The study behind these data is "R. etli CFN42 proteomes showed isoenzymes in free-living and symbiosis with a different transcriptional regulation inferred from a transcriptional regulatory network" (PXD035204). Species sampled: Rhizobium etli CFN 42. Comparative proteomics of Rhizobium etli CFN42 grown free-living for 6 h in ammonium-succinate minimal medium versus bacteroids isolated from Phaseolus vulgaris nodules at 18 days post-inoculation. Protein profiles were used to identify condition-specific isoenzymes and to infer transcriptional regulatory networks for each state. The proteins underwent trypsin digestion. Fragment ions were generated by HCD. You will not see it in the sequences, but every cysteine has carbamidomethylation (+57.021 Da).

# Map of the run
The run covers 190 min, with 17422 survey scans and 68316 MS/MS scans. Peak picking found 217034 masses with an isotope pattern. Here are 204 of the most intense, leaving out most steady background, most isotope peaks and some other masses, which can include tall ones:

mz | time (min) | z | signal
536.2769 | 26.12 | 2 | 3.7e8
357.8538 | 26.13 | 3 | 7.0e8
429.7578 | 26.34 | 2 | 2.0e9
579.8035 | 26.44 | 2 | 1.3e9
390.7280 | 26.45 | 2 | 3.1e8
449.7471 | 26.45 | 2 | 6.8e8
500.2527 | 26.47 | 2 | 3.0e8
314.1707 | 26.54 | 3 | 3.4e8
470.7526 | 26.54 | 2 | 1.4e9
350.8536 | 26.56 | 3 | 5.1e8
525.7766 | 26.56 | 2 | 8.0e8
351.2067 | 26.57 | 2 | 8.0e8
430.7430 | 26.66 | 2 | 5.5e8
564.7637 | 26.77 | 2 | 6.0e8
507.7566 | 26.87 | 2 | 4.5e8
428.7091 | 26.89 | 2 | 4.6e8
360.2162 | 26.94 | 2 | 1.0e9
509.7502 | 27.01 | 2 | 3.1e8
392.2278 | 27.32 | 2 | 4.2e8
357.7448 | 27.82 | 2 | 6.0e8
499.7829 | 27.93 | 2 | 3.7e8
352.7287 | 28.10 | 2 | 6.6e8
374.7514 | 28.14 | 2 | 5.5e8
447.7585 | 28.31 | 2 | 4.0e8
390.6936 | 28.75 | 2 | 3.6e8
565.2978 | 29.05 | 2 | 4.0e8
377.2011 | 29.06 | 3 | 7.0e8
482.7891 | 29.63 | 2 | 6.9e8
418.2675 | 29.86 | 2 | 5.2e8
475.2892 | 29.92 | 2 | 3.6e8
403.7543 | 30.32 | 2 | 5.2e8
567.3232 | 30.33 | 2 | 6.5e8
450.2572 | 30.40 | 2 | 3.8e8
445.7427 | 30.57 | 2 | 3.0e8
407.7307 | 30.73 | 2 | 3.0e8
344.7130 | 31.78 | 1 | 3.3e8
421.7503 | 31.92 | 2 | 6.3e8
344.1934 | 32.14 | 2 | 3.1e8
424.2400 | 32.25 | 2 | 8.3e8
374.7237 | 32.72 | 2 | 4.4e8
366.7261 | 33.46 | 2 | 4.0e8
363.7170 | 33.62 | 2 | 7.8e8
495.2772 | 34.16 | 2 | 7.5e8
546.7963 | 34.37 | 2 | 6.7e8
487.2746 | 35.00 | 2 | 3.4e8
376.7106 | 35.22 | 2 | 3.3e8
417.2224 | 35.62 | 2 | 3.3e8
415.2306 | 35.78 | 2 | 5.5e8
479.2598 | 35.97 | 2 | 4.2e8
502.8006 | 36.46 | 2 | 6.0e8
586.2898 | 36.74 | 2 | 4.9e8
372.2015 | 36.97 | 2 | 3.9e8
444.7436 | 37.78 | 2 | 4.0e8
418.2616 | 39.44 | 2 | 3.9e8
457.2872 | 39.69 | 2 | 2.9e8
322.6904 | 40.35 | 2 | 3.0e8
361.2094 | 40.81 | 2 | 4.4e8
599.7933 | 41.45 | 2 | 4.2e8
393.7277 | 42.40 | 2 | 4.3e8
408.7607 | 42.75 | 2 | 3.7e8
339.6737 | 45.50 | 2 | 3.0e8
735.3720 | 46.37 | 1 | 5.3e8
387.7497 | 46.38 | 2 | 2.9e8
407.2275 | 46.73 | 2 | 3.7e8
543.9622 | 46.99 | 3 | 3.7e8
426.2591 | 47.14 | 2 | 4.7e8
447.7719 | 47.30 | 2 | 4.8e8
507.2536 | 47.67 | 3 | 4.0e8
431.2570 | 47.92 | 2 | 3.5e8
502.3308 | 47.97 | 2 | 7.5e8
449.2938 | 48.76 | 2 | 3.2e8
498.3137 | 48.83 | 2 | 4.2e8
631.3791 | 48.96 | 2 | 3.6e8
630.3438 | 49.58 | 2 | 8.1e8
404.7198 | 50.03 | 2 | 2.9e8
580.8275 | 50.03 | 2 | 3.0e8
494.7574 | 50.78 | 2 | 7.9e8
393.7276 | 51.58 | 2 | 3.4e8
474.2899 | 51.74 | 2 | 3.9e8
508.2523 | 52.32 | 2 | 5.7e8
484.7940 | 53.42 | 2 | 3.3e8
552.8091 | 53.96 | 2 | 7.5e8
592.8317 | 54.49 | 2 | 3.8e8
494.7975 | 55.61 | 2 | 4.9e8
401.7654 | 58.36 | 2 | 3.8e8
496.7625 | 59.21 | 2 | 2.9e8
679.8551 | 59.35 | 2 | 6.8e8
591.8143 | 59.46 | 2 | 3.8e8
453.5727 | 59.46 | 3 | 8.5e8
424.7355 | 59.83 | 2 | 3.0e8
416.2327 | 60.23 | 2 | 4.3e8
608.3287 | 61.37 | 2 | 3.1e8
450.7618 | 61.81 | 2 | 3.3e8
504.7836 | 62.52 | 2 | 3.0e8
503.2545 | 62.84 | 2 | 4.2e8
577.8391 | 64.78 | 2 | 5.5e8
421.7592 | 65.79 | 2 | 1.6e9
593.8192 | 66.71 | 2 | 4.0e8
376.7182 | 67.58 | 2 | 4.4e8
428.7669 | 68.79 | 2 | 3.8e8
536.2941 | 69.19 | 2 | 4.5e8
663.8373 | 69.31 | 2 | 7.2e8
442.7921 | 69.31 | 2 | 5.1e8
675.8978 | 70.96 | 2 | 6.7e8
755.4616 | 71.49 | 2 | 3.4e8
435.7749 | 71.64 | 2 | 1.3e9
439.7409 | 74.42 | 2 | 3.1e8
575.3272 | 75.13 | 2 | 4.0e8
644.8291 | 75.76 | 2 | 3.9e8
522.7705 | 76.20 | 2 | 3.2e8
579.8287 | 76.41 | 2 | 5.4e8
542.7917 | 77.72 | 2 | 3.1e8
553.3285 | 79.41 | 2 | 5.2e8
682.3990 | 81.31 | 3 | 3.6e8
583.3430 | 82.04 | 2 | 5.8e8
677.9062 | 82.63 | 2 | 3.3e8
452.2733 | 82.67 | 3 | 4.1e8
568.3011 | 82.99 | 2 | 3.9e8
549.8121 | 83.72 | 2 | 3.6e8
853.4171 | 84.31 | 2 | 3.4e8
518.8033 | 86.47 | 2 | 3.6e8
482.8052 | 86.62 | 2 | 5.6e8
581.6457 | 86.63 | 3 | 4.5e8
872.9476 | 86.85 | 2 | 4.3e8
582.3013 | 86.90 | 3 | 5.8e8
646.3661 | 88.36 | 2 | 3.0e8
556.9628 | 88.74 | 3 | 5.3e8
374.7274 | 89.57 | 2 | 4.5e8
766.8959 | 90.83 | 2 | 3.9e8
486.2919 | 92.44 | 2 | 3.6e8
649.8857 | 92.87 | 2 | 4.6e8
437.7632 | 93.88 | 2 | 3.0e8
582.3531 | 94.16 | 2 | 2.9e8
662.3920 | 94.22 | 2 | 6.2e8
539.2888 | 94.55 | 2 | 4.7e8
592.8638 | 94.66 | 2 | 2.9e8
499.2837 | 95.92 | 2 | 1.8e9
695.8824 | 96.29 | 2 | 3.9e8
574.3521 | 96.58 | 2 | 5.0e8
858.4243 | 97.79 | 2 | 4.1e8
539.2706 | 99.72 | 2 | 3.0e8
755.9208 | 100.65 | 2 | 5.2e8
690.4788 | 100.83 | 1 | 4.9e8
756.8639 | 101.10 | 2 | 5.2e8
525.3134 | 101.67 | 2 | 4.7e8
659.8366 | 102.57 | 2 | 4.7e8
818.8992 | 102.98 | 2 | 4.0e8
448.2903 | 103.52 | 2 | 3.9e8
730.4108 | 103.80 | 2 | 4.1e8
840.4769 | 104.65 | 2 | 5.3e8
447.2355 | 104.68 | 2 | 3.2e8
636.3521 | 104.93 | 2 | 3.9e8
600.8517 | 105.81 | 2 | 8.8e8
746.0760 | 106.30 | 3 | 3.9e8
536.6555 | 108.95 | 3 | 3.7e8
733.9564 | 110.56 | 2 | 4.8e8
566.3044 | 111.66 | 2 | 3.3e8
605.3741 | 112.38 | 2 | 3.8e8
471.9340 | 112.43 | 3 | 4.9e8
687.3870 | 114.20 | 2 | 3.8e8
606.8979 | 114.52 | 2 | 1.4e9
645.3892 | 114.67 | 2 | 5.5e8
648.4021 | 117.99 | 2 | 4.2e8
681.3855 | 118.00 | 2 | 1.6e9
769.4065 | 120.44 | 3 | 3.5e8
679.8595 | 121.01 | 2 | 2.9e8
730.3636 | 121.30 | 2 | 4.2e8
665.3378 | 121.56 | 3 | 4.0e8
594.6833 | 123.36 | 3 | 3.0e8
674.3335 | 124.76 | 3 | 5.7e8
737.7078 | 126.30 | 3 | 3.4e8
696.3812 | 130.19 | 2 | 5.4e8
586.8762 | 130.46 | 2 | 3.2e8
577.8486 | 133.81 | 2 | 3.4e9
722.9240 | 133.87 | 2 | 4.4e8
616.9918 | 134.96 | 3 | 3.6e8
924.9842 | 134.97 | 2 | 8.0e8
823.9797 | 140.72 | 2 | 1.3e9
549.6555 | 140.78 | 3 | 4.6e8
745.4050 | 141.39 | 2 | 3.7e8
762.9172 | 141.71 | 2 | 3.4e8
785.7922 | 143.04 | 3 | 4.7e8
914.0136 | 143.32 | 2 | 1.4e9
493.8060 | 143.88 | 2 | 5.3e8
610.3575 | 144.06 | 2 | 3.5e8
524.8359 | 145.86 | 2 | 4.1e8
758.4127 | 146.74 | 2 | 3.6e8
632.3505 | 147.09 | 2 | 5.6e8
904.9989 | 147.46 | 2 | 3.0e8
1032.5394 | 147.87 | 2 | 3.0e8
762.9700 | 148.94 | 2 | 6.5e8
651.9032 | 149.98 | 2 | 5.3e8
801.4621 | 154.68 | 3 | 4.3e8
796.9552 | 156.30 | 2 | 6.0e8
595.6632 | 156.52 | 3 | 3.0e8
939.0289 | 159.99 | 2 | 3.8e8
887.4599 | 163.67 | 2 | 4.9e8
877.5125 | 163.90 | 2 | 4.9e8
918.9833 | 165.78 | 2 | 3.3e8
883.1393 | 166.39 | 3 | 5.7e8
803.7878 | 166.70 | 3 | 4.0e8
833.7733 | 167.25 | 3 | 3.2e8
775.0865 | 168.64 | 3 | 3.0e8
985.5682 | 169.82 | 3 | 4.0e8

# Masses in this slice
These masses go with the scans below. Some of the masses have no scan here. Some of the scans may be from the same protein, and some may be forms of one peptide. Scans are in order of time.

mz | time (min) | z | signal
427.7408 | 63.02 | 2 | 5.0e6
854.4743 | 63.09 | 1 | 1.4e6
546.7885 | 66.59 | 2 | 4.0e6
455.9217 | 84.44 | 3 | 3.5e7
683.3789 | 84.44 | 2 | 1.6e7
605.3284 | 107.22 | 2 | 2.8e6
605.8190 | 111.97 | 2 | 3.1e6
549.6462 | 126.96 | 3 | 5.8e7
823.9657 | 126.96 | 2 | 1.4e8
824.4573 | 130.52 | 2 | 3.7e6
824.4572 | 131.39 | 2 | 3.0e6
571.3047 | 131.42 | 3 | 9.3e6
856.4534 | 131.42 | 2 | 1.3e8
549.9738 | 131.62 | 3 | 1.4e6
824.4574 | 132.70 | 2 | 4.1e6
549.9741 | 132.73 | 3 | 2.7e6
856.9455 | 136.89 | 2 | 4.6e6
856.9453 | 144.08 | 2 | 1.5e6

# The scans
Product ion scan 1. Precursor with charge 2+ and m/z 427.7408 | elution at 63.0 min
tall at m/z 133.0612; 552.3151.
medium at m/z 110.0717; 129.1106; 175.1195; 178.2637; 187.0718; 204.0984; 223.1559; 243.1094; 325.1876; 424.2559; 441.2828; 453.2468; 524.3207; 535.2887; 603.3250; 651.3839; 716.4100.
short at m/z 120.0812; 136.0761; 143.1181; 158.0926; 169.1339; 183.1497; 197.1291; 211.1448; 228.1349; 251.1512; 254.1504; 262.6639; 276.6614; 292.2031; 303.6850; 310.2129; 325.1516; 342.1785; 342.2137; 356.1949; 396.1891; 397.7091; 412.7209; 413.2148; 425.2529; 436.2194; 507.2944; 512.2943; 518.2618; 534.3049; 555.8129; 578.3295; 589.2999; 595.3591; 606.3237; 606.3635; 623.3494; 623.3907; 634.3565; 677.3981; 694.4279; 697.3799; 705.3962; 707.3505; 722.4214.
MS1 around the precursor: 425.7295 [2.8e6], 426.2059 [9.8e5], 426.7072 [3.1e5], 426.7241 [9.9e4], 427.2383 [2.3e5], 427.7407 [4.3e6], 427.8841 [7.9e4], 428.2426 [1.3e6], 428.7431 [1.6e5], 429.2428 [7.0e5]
Suggested sequence: VPLNQVAN [99%]
Assigned peaks: 133.0612: y1; 204.0984: y2; 197.1291: b2; 310.2129: b3; 424.2559: b4; 552.3151: b5; 651.3839: b6; 722.4214: b7; 187.0718: y2-NH3; 413.2148: y4-H2O; 292.2031: b3-H2O; 534.3049: b5-H2O; 535.2887: b5-NH3; 634.3565: b6-NH3; 705.3962: b7-NH3; 169.1339: a2; 524.3207: a5; 623.3907: a6; 694.4279: a7; 183.1497: PL-CO internal; 211.1448: PL internal; 228.1349: LN internal; 243.1094: NQ internal; 325.1876: PLN internal; 342.1785: NQV internal; 356.1949: LNQ internal; 453.2468: PLNQ internal; 623.3494: PLNQVA internal

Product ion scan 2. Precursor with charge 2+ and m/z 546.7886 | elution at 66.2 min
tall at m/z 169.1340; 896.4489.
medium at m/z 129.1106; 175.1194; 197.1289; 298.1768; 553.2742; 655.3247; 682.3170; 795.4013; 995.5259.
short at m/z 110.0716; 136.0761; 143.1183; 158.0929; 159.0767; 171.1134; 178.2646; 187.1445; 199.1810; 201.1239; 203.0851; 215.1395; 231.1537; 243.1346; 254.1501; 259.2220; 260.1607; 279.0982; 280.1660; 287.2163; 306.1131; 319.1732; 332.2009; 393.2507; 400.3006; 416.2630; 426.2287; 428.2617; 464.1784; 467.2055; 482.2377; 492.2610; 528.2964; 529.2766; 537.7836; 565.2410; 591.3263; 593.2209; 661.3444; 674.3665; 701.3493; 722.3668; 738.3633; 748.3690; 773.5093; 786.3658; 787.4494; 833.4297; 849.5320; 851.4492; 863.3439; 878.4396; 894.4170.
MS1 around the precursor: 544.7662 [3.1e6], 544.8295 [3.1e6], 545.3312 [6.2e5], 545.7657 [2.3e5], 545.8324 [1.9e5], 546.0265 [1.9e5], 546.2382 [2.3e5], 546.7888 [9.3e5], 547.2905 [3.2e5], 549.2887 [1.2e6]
Suggested sequence: PVTIEAYGSR [99%]
Assigned peaks: 175.1194: y1; 319.1732: y3; 482.2377: y4; 553.2742: y5; 682.3170: y6; 795.4013: y7; 896.4489: y8; 995.5259: y9; 197.1289: b2; 298.1768: b3; 158.0929: y1-NH3; 878.4396: y8-H2O; 280.1660: b3-H2O; 393.2507: b4-H2O; 169.1340: a2; 537.7836: precursor-H2O++; 187.1445: TI-CO internal; 201.1239: VT internal; 215.1395: TI internal; 243.1346: IE internal; 136.0761: imm(Y)

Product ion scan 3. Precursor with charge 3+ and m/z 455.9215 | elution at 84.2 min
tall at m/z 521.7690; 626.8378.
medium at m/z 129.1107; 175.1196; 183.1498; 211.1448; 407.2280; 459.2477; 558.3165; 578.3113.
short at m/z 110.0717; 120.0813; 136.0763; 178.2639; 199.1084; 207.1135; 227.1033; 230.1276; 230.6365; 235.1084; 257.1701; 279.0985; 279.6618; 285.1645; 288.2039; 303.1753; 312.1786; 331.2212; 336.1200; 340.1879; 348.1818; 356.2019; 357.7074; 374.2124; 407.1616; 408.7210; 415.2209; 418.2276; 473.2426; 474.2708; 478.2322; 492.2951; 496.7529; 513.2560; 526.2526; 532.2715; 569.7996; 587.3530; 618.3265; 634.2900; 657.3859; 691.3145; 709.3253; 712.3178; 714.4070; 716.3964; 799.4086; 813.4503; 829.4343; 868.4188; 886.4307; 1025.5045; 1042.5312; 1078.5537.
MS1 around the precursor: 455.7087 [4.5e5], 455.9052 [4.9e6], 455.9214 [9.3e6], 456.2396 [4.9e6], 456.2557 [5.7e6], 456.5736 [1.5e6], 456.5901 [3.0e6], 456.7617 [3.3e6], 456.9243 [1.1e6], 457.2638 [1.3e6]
Suggested sequence: IPLPELNEERR [99%]
Assigned peaks: 175.1196: y1; 331.2212: y2; 230.6365: y3++; 408.7210: y6++; 473.2426: y7++; 1042.5312: y8; 521.7690: y8++; 348.1818: y8+++; 578.3113: y9++; 626.8378: y10++; 418.2276: y10+++; 211.1448: b2; 799.4086: y6-NH3; 1025.5045: y8-NH3; 513.2560: y8-NH3++; 569.7996: y9-NH3++; 618.3265: y10-NH3++; 183.1498: a2; 199.1084: PE-CO internal; 227.1033: PE internal; 340.1879: LPE internal; 712.3178: PELNEE internal

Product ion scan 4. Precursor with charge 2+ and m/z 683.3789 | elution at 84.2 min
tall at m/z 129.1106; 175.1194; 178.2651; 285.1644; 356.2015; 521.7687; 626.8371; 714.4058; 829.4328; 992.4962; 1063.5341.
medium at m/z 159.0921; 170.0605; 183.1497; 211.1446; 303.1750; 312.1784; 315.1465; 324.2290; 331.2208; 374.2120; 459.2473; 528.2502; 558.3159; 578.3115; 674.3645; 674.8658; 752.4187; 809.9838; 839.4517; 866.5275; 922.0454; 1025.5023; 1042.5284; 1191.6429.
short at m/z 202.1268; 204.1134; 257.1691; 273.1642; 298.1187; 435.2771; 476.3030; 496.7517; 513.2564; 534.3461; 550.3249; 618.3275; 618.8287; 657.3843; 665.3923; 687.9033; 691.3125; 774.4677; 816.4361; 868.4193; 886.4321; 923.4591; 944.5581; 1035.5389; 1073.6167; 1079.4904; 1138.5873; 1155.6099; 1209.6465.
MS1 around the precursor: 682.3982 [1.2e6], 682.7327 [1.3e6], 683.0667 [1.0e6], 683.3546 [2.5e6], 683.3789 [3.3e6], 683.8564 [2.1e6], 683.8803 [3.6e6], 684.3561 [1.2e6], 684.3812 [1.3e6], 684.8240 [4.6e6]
Same neutral mass as scan 3, at another charge and at about the same time. Shared peaks include that scan's b2, y1, y2, y8, y8++, y9++ and y10++.
Suggested sequence: IPLPELNEERR [99%]
Assigned peaks: 175.1194: y1; 331.2208: y2; 816.4361: y6; 1042.5284: y8; 521.7687: y8++; 1155.6099: y9; 578.3115: y9++; 626.8371: y10++; 211.1446: b2; 324.2290: b3; 550.3249: b5; 1035.5389: b9; 1191.6429: b10; 1025.5023: y8-NH3; 513.2564: y8-NH3++; 1138.5873: y9-NH3; 618.3275: y10-NH3++; 183.1497: a2; 674.8658: precursor-NH3++; 618.8287: y10-NH3++ 13C

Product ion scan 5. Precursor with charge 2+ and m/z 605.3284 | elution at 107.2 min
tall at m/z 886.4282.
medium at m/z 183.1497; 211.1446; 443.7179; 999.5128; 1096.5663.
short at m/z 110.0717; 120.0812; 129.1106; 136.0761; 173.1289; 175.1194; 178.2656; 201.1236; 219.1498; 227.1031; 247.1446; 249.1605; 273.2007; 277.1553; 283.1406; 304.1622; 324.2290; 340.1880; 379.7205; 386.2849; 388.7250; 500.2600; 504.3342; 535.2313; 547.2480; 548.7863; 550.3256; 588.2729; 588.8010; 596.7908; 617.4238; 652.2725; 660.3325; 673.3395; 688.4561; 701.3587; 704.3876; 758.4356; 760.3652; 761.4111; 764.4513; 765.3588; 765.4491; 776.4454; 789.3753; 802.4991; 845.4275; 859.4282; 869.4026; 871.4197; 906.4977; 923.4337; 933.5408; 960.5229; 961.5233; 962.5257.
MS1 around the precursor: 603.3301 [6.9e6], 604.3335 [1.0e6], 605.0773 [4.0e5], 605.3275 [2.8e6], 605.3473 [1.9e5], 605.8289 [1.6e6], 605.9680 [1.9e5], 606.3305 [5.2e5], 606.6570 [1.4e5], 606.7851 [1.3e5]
Compared with scan 3, this peptide measures about 156.10 Da lighter. Recurring here: scan 3's b2 and y1. Moved by the same mass, divided by the ion's charge: that scan's y8 to 886.4282 (y7 here), y8++ to 443.7179 (y7++ here), y9++ to 500.2600 (y8++ here), y10++ to 548.7863 (y9++ here).
Suggested sequence: IPLPELNEER [99%]
Assigned peaks: 175.1194: y1; 304.1622: y2; 547.2480: y4; 660.3325: y5; 789.3753: y6; 886.4282: y7; 443.7179: y7++; 999.5128: y8; 500.2600: y8++; 1096.5663: y9; 548.7863: y9++; 211.1446: b2; 324.2290: b3; 550.3256: b5; 906.4977: b8; 869.4026: y7-NH3; 183.1497: a2; 227.1031: PE internal; 340.1880: LPE internal

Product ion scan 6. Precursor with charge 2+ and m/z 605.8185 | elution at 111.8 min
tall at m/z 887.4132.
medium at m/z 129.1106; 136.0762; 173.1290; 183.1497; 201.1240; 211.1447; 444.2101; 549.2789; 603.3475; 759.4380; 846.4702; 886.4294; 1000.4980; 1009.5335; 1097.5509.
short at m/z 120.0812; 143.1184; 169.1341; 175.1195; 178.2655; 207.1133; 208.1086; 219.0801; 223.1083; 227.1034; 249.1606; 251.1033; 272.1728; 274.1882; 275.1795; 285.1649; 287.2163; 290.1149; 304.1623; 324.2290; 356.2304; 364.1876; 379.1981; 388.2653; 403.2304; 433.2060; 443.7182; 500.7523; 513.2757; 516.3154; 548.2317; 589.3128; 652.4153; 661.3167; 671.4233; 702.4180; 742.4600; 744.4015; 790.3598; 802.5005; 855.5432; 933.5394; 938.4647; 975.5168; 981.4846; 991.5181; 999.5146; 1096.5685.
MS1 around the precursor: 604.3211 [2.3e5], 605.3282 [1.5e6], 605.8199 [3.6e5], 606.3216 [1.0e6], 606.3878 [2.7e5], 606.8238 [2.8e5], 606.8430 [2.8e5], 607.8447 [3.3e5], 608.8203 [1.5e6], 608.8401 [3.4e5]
Relative to scan 5, the neutral mass is about 0.98 Da heavier. Recurring here: that scan's b2, b3, y1 and y2. Moved by the same mass, divided by the ion's charge: that scan's y4 to 548.2317, y5 to 661.3167, y6 to 790.3598, y7 to 887.4132, y7++ to 444.2101.
Suggested sequence: IPLPELN[Deamidated]EER [99%]
Assigned peaks: 175.1195: y1; 304.1623: y2; 433.2060: y3; 548.2317: y4; 661.3167: y5; 790.3598: y6; 887.4132: y7; 444.2101: y7++; 1000.4980: y8; 500.7523: y8++; 1097.5509: y9; 549.2789: y9++; 211.1447: b2; 324.2290: b3; 183.1497: a2; 227.1034: PE internal

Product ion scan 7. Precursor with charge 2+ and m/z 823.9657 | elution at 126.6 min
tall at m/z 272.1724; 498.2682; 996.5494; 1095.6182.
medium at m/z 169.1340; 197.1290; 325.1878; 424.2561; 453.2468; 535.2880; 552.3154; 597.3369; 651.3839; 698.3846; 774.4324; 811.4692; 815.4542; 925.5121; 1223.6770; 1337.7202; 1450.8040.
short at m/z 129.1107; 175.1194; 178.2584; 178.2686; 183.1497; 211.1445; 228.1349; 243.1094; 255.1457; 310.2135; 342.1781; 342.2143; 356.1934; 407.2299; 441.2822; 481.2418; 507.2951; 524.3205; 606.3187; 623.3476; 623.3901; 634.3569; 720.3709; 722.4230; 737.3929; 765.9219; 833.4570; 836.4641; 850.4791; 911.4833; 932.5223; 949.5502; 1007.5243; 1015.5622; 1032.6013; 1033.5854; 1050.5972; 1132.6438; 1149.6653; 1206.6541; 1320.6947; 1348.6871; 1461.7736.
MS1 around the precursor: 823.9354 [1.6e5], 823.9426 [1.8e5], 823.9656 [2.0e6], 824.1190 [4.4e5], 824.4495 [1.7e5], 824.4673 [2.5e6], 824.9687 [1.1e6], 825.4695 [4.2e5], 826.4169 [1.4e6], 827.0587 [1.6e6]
Compared with scan 1, the neutral mass is about 792.45 Da heavier. The peaks in common include scan 1's b2, b3, b4, b5, b6 and b7. Moved by the same mass: that scan's y1 to 925.5121 (y8 here), y2 to 996.5494 (y9 here).
Suggested sequence: VPLNQVANITVPEPR [99%]
Assigned peaks: 175.1194: y1; 272.1724: y2; 498.2682: y4; 597.3369: y5; 698.3846: y6; 811.4692: y7; 925.5121: y8; 996.5494: y9; 1095.6182: y10; 1223.6770: y11; 1337.7202: y12; 1450.8040: y13; 774.4324: y14++; 197.1290: b2; 310.2135: b3; 424.2561: b4; 552.3154: b5; 651.3839: b6; 722.4230: b7; 836.4641: b8; 949.5502: b9; 1050.5972: b10; 1149.6653: b11; 255.1457: y2-NH3; 481.2418: y4-NH3; 1206.6541: y11-NH3; 1320.6947: y12-NH3; 765.9219: y14-NH3++; 407.2299: b4-NH3; 535.2880: b5-NH3; 634.3569: b6-NH3; 932.5223: b9-NH3; 1132.6438: b11-NH3; 169.1340: a2; 524.3205: a5; 623.3901: a6; 815.4542: precursor-NH3++; 183.1497: PL-CO internal; 211.1445: PL internal; 228.1349: LN internal; 243.1094: NQ internal; 325.1878: PLN internal; 342.1781: NQV internal; 356.1934: LNQ internal; 453.2468: PLNQ internal

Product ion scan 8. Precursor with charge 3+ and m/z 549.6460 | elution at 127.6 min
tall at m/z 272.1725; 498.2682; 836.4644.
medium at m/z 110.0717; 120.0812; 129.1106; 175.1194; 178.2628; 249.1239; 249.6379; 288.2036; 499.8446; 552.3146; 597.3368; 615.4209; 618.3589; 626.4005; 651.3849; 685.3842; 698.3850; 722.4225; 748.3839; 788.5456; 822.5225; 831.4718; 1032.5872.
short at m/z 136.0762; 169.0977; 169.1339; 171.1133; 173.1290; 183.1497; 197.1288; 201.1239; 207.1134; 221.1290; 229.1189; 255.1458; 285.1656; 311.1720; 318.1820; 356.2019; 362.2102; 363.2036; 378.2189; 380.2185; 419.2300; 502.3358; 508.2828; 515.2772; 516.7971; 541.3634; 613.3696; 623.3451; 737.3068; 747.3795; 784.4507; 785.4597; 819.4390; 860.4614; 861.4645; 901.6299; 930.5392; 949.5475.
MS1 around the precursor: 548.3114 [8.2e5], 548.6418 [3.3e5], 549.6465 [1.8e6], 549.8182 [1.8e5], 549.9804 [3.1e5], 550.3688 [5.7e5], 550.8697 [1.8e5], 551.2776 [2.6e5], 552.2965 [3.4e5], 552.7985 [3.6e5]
The same neutral mass as scan 7, in a different charge state. Shared peaks include that scan's b7, b8, b9, y1, y2, y4, y5 and y6.
Suggested sequence: VPLNQVANITVPEPR [98%]
Assigned peaks: 175.1194: y1; 272.1725: y2; 498.2682: y4; 249.6379: y4++; 597.3368: y5; 698.3850: y6; 197.1288: b2; 552.3146: b5; 651.3849: b6; 722.4225: b7; 836.4644: b8; 949.5475: b9; 255.1458: y2-NH3; 819.4390: b8-NH3; 1032.5872: b10-H2O; 169.1339: a2; 171.1133: VA internal; 173.1290: TV-CO internal; 201.1239: TV internal

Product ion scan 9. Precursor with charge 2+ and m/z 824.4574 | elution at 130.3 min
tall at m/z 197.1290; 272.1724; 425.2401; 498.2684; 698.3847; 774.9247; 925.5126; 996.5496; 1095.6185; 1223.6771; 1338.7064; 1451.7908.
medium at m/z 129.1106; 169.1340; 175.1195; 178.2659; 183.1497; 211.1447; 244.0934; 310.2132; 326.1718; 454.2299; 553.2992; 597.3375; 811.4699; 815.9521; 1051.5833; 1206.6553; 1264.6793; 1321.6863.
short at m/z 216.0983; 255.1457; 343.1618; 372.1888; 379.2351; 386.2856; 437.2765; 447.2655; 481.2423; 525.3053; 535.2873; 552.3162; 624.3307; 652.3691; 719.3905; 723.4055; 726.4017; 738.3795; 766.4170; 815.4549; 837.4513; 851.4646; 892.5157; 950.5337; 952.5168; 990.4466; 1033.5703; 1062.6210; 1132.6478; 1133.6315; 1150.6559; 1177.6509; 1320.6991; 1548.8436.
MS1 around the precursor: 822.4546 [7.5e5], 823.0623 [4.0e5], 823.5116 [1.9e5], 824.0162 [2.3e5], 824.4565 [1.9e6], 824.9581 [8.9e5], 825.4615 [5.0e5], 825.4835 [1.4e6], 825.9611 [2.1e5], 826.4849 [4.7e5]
Against scan 7, this peptide measures about 0.98 Da heavier. Shared peaks include that scan's y4, y5, y6, y7, y8, y9, y10 and y11. Shifted by that mass: that scan's b4 to 425.2401, b5 to 553.2992, b6 to 652.3691, b7 to 723.4055, b8 to 837.4513.
Suggested sequence: VPLN[Deamidated]QVANITVPEPR [99%]
Assigned peaks: 175.1195: y1; 272.1724: y2; 498.2684: y4; 597.3375: y5; 698.3847: y6; 811.4699: y7; 925.5126: y8; 996.5496: y9; 1095.6185: y10; 1223.6771: y11; 1338.7064: y12; 1451.7908: y13; 726.4017: y13++; 1548.8436: y14; 774.9247: y14++; 197.1290: b2; 310.2132: b3; 425.2401: b4; 553.2992: b5; 652.3691: b6; 723.4055: b7; 837.4513: b8; 950.5337: b9; 1051.5833: b10; 1150.6559: b11; 255.1457: y2-NH3; 481.2423: y4-NH3; 1206.6553: y11-NH3; 1320.6991: y12-H2O; 1321.6863: y12-NH3; 766.4170: y14-NH3++; 535.2873: b5-H2O; 1033.5703: b10-H2O; 1132.6478: b11-H2O; 1133.6315: b11-NH3; 169.1340: a2; 525.3053: a5; 815.4549: precursor-H2O++; 815.9521: precursor-NH3++; 183.1497: PL-CO internal; 211.1447: PL internal; 216.0983: N[Deamidated]Q-CO internal; 244.0934: N[Deamidated]Q internal; 326.1718: PLN[Deamidated] internal; 343.1618: N[Deamidated]QV internal; 454.2299: PLN[Deamidated]Q internal

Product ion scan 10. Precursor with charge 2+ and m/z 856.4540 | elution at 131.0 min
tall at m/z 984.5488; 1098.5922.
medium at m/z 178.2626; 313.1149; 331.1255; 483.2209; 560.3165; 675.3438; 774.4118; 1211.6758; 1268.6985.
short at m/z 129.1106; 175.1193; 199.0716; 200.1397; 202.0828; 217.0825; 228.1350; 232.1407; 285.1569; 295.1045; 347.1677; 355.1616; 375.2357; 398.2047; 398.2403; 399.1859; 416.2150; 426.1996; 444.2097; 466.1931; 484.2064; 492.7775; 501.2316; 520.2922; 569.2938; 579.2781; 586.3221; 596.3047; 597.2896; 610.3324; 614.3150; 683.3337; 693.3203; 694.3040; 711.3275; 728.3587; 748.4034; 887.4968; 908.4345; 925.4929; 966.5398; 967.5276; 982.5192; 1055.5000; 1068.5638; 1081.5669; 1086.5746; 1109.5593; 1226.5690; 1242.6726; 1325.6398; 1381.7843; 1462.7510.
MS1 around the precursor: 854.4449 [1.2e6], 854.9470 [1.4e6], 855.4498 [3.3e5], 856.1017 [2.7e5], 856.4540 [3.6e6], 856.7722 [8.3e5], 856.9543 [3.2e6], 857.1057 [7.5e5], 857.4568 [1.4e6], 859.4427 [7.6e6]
Suggested sequence: ESNLGLNPIVDGQSLR [99%]
Assigned peaks: 175.1193: y1; 375.2357: y3; 560.3165: y5; 675.3438: y6; 774.4118: y7; 887.4968: y8; 984.5488: y9; 492.7775: y9++; 1098.5922: y10; 1211.6758: y11; 1268.6985: y12; 1381.7843: y13; 217.0825: b2; 331.1255: b3; 444.2097: b4; 501.2316: b5; 614.3150: b6; 728.3587: b7; 966.5398: y9-H2O; 967.5276: y9-NH3; 1081.5669: y10-NH3; 199.0716: b2-H2O; 313.1149: b3-H2O; 426.1996: b4-H2O; 483.2209: b5-H2O; 484.2064: b5-NH3; 596.3047: b6-H2O; 597.2896: b6-NH3; 711.3275: b7-NH3; 416.2150: a4; 586.3221: a6; 200.1397: NL-CO internal; 202.0828: SN internal; 228.1350: NL internal; 285.1569: NLG internal; 398.2403: NLGL internal

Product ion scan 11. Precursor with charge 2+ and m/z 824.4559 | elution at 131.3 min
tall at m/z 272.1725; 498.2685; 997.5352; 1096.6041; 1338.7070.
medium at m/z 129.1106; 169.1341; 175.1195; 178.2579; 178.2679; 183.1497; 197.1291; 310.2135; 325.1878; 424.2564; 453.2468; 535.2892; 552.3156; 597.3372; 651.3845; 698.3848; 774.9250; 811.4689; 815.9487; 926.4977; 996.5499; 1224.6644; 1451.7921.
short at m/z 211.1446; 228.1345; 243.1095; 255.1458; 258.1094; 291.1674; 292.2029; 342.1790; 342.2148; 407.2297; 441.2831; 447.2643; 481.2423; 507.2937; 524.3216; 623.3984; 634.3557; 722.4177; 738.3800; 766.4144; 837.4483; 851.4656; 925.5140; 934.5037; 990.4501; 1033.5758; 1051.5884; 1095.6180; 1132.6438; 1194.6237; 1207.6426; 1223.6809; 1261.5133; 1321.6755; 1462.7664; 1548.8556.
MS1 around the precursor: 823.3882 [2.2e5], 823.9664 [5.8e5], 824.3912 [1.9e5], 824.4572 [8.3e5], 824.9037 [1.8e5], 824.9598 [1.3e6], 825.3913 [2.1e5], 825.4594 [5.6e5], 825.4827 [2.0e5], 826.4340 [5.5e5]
Same precursor as scan 9. A modification may sit on another residue here, which would move the fragments between the two sites. Recurring here: scan 9's y4, y5, y6, y7, y12, y13, y14 and y14++.
Suggested sequence: VPLNQVAN[Deamidated]ITVPEPR [99%]
Assigned peaks: 175.1195: y1; 272.1725: y2; 498.2685: y4; 597.3372: y5; 698.3848: y6; 811.4689: y7; 926.4977: y8; 997.5352: y9; 1096.6041: y10; 1224.6644: y11; 1338.7070: y12; 1451.7921: y13; 1548.8556: y14; 774.9250: y14++; 197.1291: b2; 310.2135: b3; 424.2564: b4; 552.3156: b5; 651.3845: b6; 722.4177: b7; 837.4483: b8; 1051.5884: b10; 255.1458: y2-NH3; 481.2423: y4-NH3; 1207.6426: y11-NH3; 1321.6755: y12-NH3; 766.4144: y14-NH3++; 292.2029: b3-H2O; 407.2297: b4-NH3; 535.2892: b5-NH3; 634.3557: b6-NH3; 1033.5758: b10-H2O; 1132.6438: b11-H2O; 169.1341: a2; 524.3216: a5; 815.9487: precursor-NH3++; 183.1497: PL-CO internal; 211.1446: PL internal; 228.1345: LN internal; 243.1095: NQ internal; 325.1878: PLN internal; 342.1790: NQV internal; 453.2468: PLNQ internal

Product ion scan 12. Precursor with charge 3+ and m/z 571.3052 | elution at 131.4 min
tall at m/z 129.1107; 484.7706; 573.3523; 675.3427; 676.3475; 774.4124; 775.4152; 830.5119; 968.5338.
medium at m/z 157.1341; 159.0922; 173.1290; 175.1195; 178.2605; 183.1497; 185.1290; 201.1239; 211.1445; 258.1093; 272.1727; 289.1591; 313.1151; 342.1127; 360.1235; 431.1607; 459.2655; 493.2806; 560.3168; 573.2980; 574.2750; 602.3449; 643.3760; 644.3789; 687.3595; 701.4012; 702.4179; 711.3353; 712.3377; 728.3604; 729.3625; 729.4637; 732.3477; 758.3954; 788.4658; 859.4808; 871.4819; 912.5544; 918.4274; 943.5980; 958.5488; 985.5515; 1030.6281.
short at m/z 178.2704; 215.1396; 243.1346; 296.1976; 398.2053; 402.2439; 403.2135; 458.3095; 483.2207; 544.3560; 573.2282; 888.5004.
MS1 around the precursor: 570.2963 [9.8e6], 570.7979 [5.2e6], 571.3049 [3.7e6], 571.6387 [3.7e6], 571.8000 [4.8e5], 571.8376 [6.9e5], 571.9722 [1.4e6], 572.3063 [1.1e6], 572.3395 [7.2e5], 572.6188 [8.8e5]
The same neutral mass as scan 10, in a different charge state and at about the same time. Recurring here: scan 10's b7, y1, y5, y6 and y7.
Suggested sequence: ESNLGLNPIVDGQSLR [90%]
Assigned peaks: 175.1195: y1; 560.3168: y5; 675.3427: y6; 774.4124: y7; 728.3604: b7; 313.1151: b3-H2O; 483.2207: b5-H2O; 711.3353: b7-NH3

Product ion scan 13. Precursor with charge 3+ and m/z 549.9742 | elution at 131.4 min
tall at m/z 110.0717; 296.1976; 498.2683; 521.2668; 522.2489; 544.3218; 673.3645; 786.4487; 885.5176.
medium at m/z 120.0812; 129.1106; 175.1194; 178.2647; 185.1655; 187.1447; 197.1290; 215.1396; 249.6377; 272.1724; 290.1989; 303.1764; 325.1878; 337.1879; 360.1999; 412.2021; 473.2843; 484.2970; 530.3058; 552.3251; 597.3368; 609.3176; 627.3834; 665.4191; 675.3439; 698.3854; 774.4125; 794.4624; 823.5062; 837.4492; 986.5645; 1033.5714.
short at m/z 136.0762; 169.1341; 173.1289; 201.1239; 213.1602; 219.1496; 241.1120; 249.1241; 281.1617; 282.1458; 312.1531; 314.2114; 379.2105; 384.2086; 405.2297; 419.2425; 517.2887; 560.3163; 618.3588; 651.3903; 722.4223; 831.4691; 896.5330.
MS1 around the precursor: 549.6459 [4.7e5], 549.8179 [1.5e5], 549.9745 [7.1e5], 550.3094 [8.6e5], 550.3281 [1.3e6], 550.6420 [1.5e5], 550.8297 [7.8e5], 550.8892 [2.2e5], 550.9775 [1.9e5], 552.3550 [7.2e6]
Same neutral mass as scan 9, at another charge. A modification may sit on another residue here, which would move the fragments between the two sites. The peaks in common include that scan's b2, b8, y1, y2, y4, y5 and y6.
Suggested sequence: VPLNQVAN[Deamidated]ITVPEPR [95%]
Assigned peaks: 175.1194: y1; 272.1724: y2; 498.2683: y4; 249.6377: y4++; 597.3368: y5; 698.3854: y6; 197.1290: b2; 651.3903: b6; 722.4223: b7; 837.4492: b8; 1033.5714: b10-H2O; 169.1341: a2; 325.1878: PLN internal

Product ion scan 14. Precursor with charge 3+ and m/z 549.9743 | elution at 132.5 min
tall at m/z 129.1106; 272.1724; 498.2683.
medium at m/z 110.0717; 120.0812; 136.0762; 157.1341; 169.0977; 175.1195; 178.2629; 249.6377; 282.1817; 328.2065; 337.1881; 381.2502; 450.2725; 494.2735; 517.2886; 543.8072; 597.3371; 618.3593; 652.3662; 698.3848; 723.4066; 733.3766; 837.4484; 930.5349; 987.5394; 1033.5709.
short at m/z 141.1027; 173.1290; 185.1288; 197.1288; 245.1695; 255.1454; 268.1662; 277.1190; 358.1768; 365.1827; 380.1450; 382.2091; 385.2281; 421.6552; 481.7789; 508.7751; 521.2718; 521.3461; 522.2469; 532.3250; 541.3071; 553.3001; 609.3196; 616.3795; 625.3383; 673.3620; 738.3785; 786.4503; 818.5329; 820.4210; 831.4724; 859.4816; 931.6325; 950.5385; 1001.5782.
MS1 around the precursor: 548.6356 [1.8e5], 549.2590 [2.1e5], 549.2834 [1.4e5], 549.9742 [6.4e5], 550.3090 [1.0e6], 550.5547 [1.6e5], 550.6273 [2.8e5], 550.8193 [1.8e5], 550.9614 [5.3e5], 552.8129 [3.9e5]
Same precursor as scan 13. A modification may sit on another residue here, which would move the fragments between the two sites. Recurring here: scan 13's b2, b8, y1, y2, y4, y4++, y5 and y6.
Suggested sequence: VPLN[Deamidated]QVANITVPEPR [55%]; or VPLNQ[Deamidated]VANITVPEPR [45%]
The doubt is over which residue is modified.
Assigned peaks (top candidate): 175.1195: y1; 272.1724: y2; 498.2683: y4; 249.6377: y4++; 597.3371: y5; 698.3848: y6; 197.1288: b2; 553.3001: b5; 652.3662: b6; 723.4066: b7; 837.4484: b8; 950.5385: b9; 255.1454: y2-NH3; 820.4210: b8-NH3; 1033.5709: b10-H2O

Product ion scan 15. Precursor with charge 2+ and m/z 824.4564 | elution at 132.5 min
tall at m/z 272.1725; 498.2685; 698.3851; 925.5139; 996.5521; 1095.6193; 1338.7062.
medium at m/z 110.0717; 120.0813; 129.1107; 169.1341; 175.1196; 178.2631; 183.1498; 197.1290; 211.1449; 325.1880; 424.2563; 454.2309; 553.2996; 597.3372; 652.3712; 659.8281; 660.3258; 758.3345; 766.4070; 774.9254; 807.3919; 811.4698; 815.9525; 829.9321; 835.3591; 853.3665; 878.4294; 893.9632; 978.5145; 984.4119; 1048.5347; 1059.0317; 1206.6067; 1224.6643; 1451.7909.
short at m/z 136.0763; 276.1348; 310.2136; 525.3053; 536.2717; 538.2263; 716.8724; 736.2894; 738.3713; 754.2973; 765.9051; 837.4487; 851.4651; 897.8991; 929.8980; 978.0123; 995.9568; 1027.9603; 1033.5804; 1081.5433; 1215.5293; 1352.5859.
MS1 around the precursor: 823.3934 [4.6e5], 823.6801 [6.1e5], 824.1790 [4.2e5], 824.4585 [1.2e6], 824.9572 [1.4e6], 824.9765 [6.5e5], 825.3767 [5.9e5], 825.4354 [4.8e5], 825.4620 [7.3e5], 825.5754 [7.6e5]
Same precursor as scan 11. A modification may sit on another residue here, which would move the fragments between the two sites. Recurring here: that scan's y4, y5, y6, y7, y11, y12, y13 and y14++.
Suggested sequence: VPLNQ[Deamidated]VANITVPEPR [99%]
Assigned peaks: 175.1196: y1; 272.1725: y2; 498.2685: y4; 597.3372: y5; 698.3851: y6; 811.4698: y7; 925.5139: y8; 996.5521: y9; 1095.6193: y10; 1224.6643: y11; 1338.7062: y12; 1451.7909: y13; 774.9254: y14++; 197.1290: b2; 310.2136: b3; 424.2563: b4; 553.2996: b5; 652.3712: b6; 837.4487: b8; 766.4070: y14-NH3++; 536.2717: b5-NH3; 1033.5804: b10-H2O; 169.1341: a2; 525.3053: a5; 815.9525: precursor-NH3++; 183.1498: PL-CO internal; 211.1449: PL internal; 325.1880: PLN internal; 454.2309: PLNQ[Deamidated] internal

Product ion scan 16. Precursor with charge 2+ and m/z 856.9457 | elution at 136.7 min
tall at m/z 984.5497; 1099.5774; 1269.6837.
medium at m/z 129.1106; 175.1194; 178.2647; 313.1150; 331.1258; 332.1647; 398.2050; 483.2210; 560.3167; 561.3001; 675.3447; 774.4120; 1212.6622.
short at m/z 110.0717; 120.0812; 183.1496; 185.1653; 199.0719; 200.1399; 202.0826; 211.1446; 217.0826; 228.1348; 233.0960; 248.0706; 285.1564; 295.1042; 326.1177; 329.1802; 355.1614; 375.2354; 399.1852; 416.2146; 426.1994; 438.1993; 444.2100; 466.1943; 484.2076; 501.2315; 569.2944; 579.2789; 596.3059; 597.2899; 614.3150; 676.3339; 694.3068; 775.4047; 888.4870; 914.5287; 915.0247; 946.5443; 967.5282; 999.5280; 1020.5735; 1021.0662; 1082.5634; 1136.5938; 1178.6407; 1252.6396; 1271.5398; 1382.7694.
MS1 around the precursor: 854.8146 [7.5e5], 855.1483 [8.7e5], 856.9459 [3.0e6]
Compared with scan 12, the neutral mass is about 0.98 Da heavier. Shared peaks include scan 12's y1, y5, y6 and y7.
Suggested sequence: ESNLGLN[Deamidated]PIVDGQSLR [99%]
Assigned peaks: 175.1194: y1; 375.2354: y3; 560.3167: y5; 675.3447: y6; 774.4120: y7; 984.5497: y9; 1099.5774: y10; 1212.6622: y11; 1269.6837: y12; 1382.7694: y13; 217.0826: b2; 331.1258: b3; 444.2100: b4; 501.2315: b5; 614.3150: b6; 967.5282: y9-NH3; 199.0719: b2-H2O; 313.1150: b3-H2O; 426.1994: b4-H2O; 483.2210: b5-H2O; 484.2076: b5-NH3; 596.3059: b6-H2O; 597.2899: b6-NH3; 416.2146: a4; 183.1496: PI-CO internal; 200.1399: NL-CO internal; 202.0826: SN internal; 211.1446: PI internal; 228.1348: NL internal; 285.1564: NLG internal; 329.1802: QSL internal

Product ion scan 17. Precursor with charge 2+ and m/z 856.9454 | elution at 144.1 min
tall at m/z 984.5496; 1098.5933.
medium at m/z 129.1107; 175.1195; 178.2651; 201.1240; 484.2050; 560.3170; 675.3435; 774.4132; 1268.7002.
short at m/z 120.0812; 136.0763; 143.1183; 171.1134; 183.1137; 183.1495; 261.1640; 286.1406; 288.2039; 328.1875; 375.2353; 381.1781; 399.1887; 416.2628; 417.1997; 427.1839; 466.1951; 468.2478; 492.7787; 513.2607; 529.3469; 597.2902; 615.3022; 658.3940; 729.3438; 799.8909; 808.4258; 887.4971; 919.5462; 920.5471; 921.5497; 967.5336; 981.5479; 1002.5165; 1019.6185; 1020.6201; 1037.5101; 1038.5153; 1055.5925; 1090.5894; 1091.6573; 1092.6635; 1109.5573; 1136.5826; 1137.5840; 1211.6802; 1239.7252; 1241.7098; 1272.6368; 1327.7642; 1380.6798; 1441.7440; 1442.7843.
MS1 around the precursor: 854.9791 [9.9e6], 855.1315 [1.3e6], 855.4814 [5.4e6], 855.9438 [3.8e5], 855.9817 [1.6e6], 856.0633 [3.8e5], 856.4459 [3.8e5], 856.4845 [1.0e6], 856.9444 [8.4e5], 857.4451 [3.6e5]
The same precursor as scan 16, but 7 min later. A modification may sit on another residue here, which would move the fragments between the two sites. Shared peaks include scan 16's y1, y3, y5, y6, y7 and y9.
Suggested sequence: ESN[Deamidated]LGLNPIVDGQSLR [98%]
Assigned peaks: 175.1195: y1; 288.2039: y2; 375.2353: y3; 560.3170: y5; 675.3435: y6; 774.4132: y7; 887.4971: y8; 984.5496: y9; 492.7787: y9++; 1098.5933: y10; 1211.6802: y11; 1268.7002: y12; 615.3022: b6; 729.3438: b7; 427.1839: b4-H2O; 484.2050: b5-H2O; 597.2902: b6-H2O; 143.1183: LG-CO internal; 171.1134: LG internal; 183.1137: SL-H2O internal; 201.1240: SL internal; 286.1406: N[Deamidated]LG internal; 328.1875: IVD internal

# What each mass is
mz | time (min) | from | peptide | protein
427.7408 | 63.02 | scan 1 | VPLNQVAN | frr
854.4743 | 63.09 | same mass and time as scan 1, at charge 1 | VPLNQVAN | frr
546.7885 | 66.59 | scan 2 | PVTIEAYGSR | frr
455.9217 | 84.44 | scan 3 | IPLPELNEERR | frr
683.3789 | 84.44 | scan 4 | IPLPELNEERR | frr
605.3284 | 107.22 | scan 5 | IPLPELNEER | frr
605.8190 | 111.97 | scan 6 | IPLPELN[Deamidated]EER | frr
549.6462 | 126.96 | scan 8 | VPLNQVANITVPEPR | frr
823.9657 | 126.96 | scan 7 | VPLNQVANITVPEPR | frr
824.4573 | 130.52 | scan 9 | VPLN[Deamidated]QVANITVPEPR | frr
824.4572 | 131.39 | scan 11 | VPLNQVAN[Deamidated]ITVPEPR | frr
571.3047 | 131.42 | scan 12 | ESNLGLNPIVDGQSLR | frr
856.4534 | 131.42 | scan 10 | ESNLGLNPIVDGQSLR | frr
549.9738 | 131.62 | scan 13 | VPLNQVAN[Deamidated]ITVPEPR | frr
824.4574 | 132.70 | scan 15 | VPLNQ[Deamidated]VANITVPEPR | frr
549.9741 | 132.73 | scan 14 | VPLN[Deamidated]QVANITVPEPR (site uncertain) | frr
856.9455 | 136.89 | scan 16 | ESNLGLN[Deamidated]PIVDGQSLR | frr
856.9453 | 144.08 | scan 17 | ESN[Deamidated]LGLNPIVDGQSLR | frr

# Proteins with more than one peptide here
- Scans 1, 2, 3, 4, 5, 6, 7, 8, 9, 10, 11, 12, 13, 14, 15, 16 and 17: 6 peptides of Ribosome-recycling factor (frr, Q2K8Y4). These scans cover residues 40-64 and 85-111 of its 186 residues.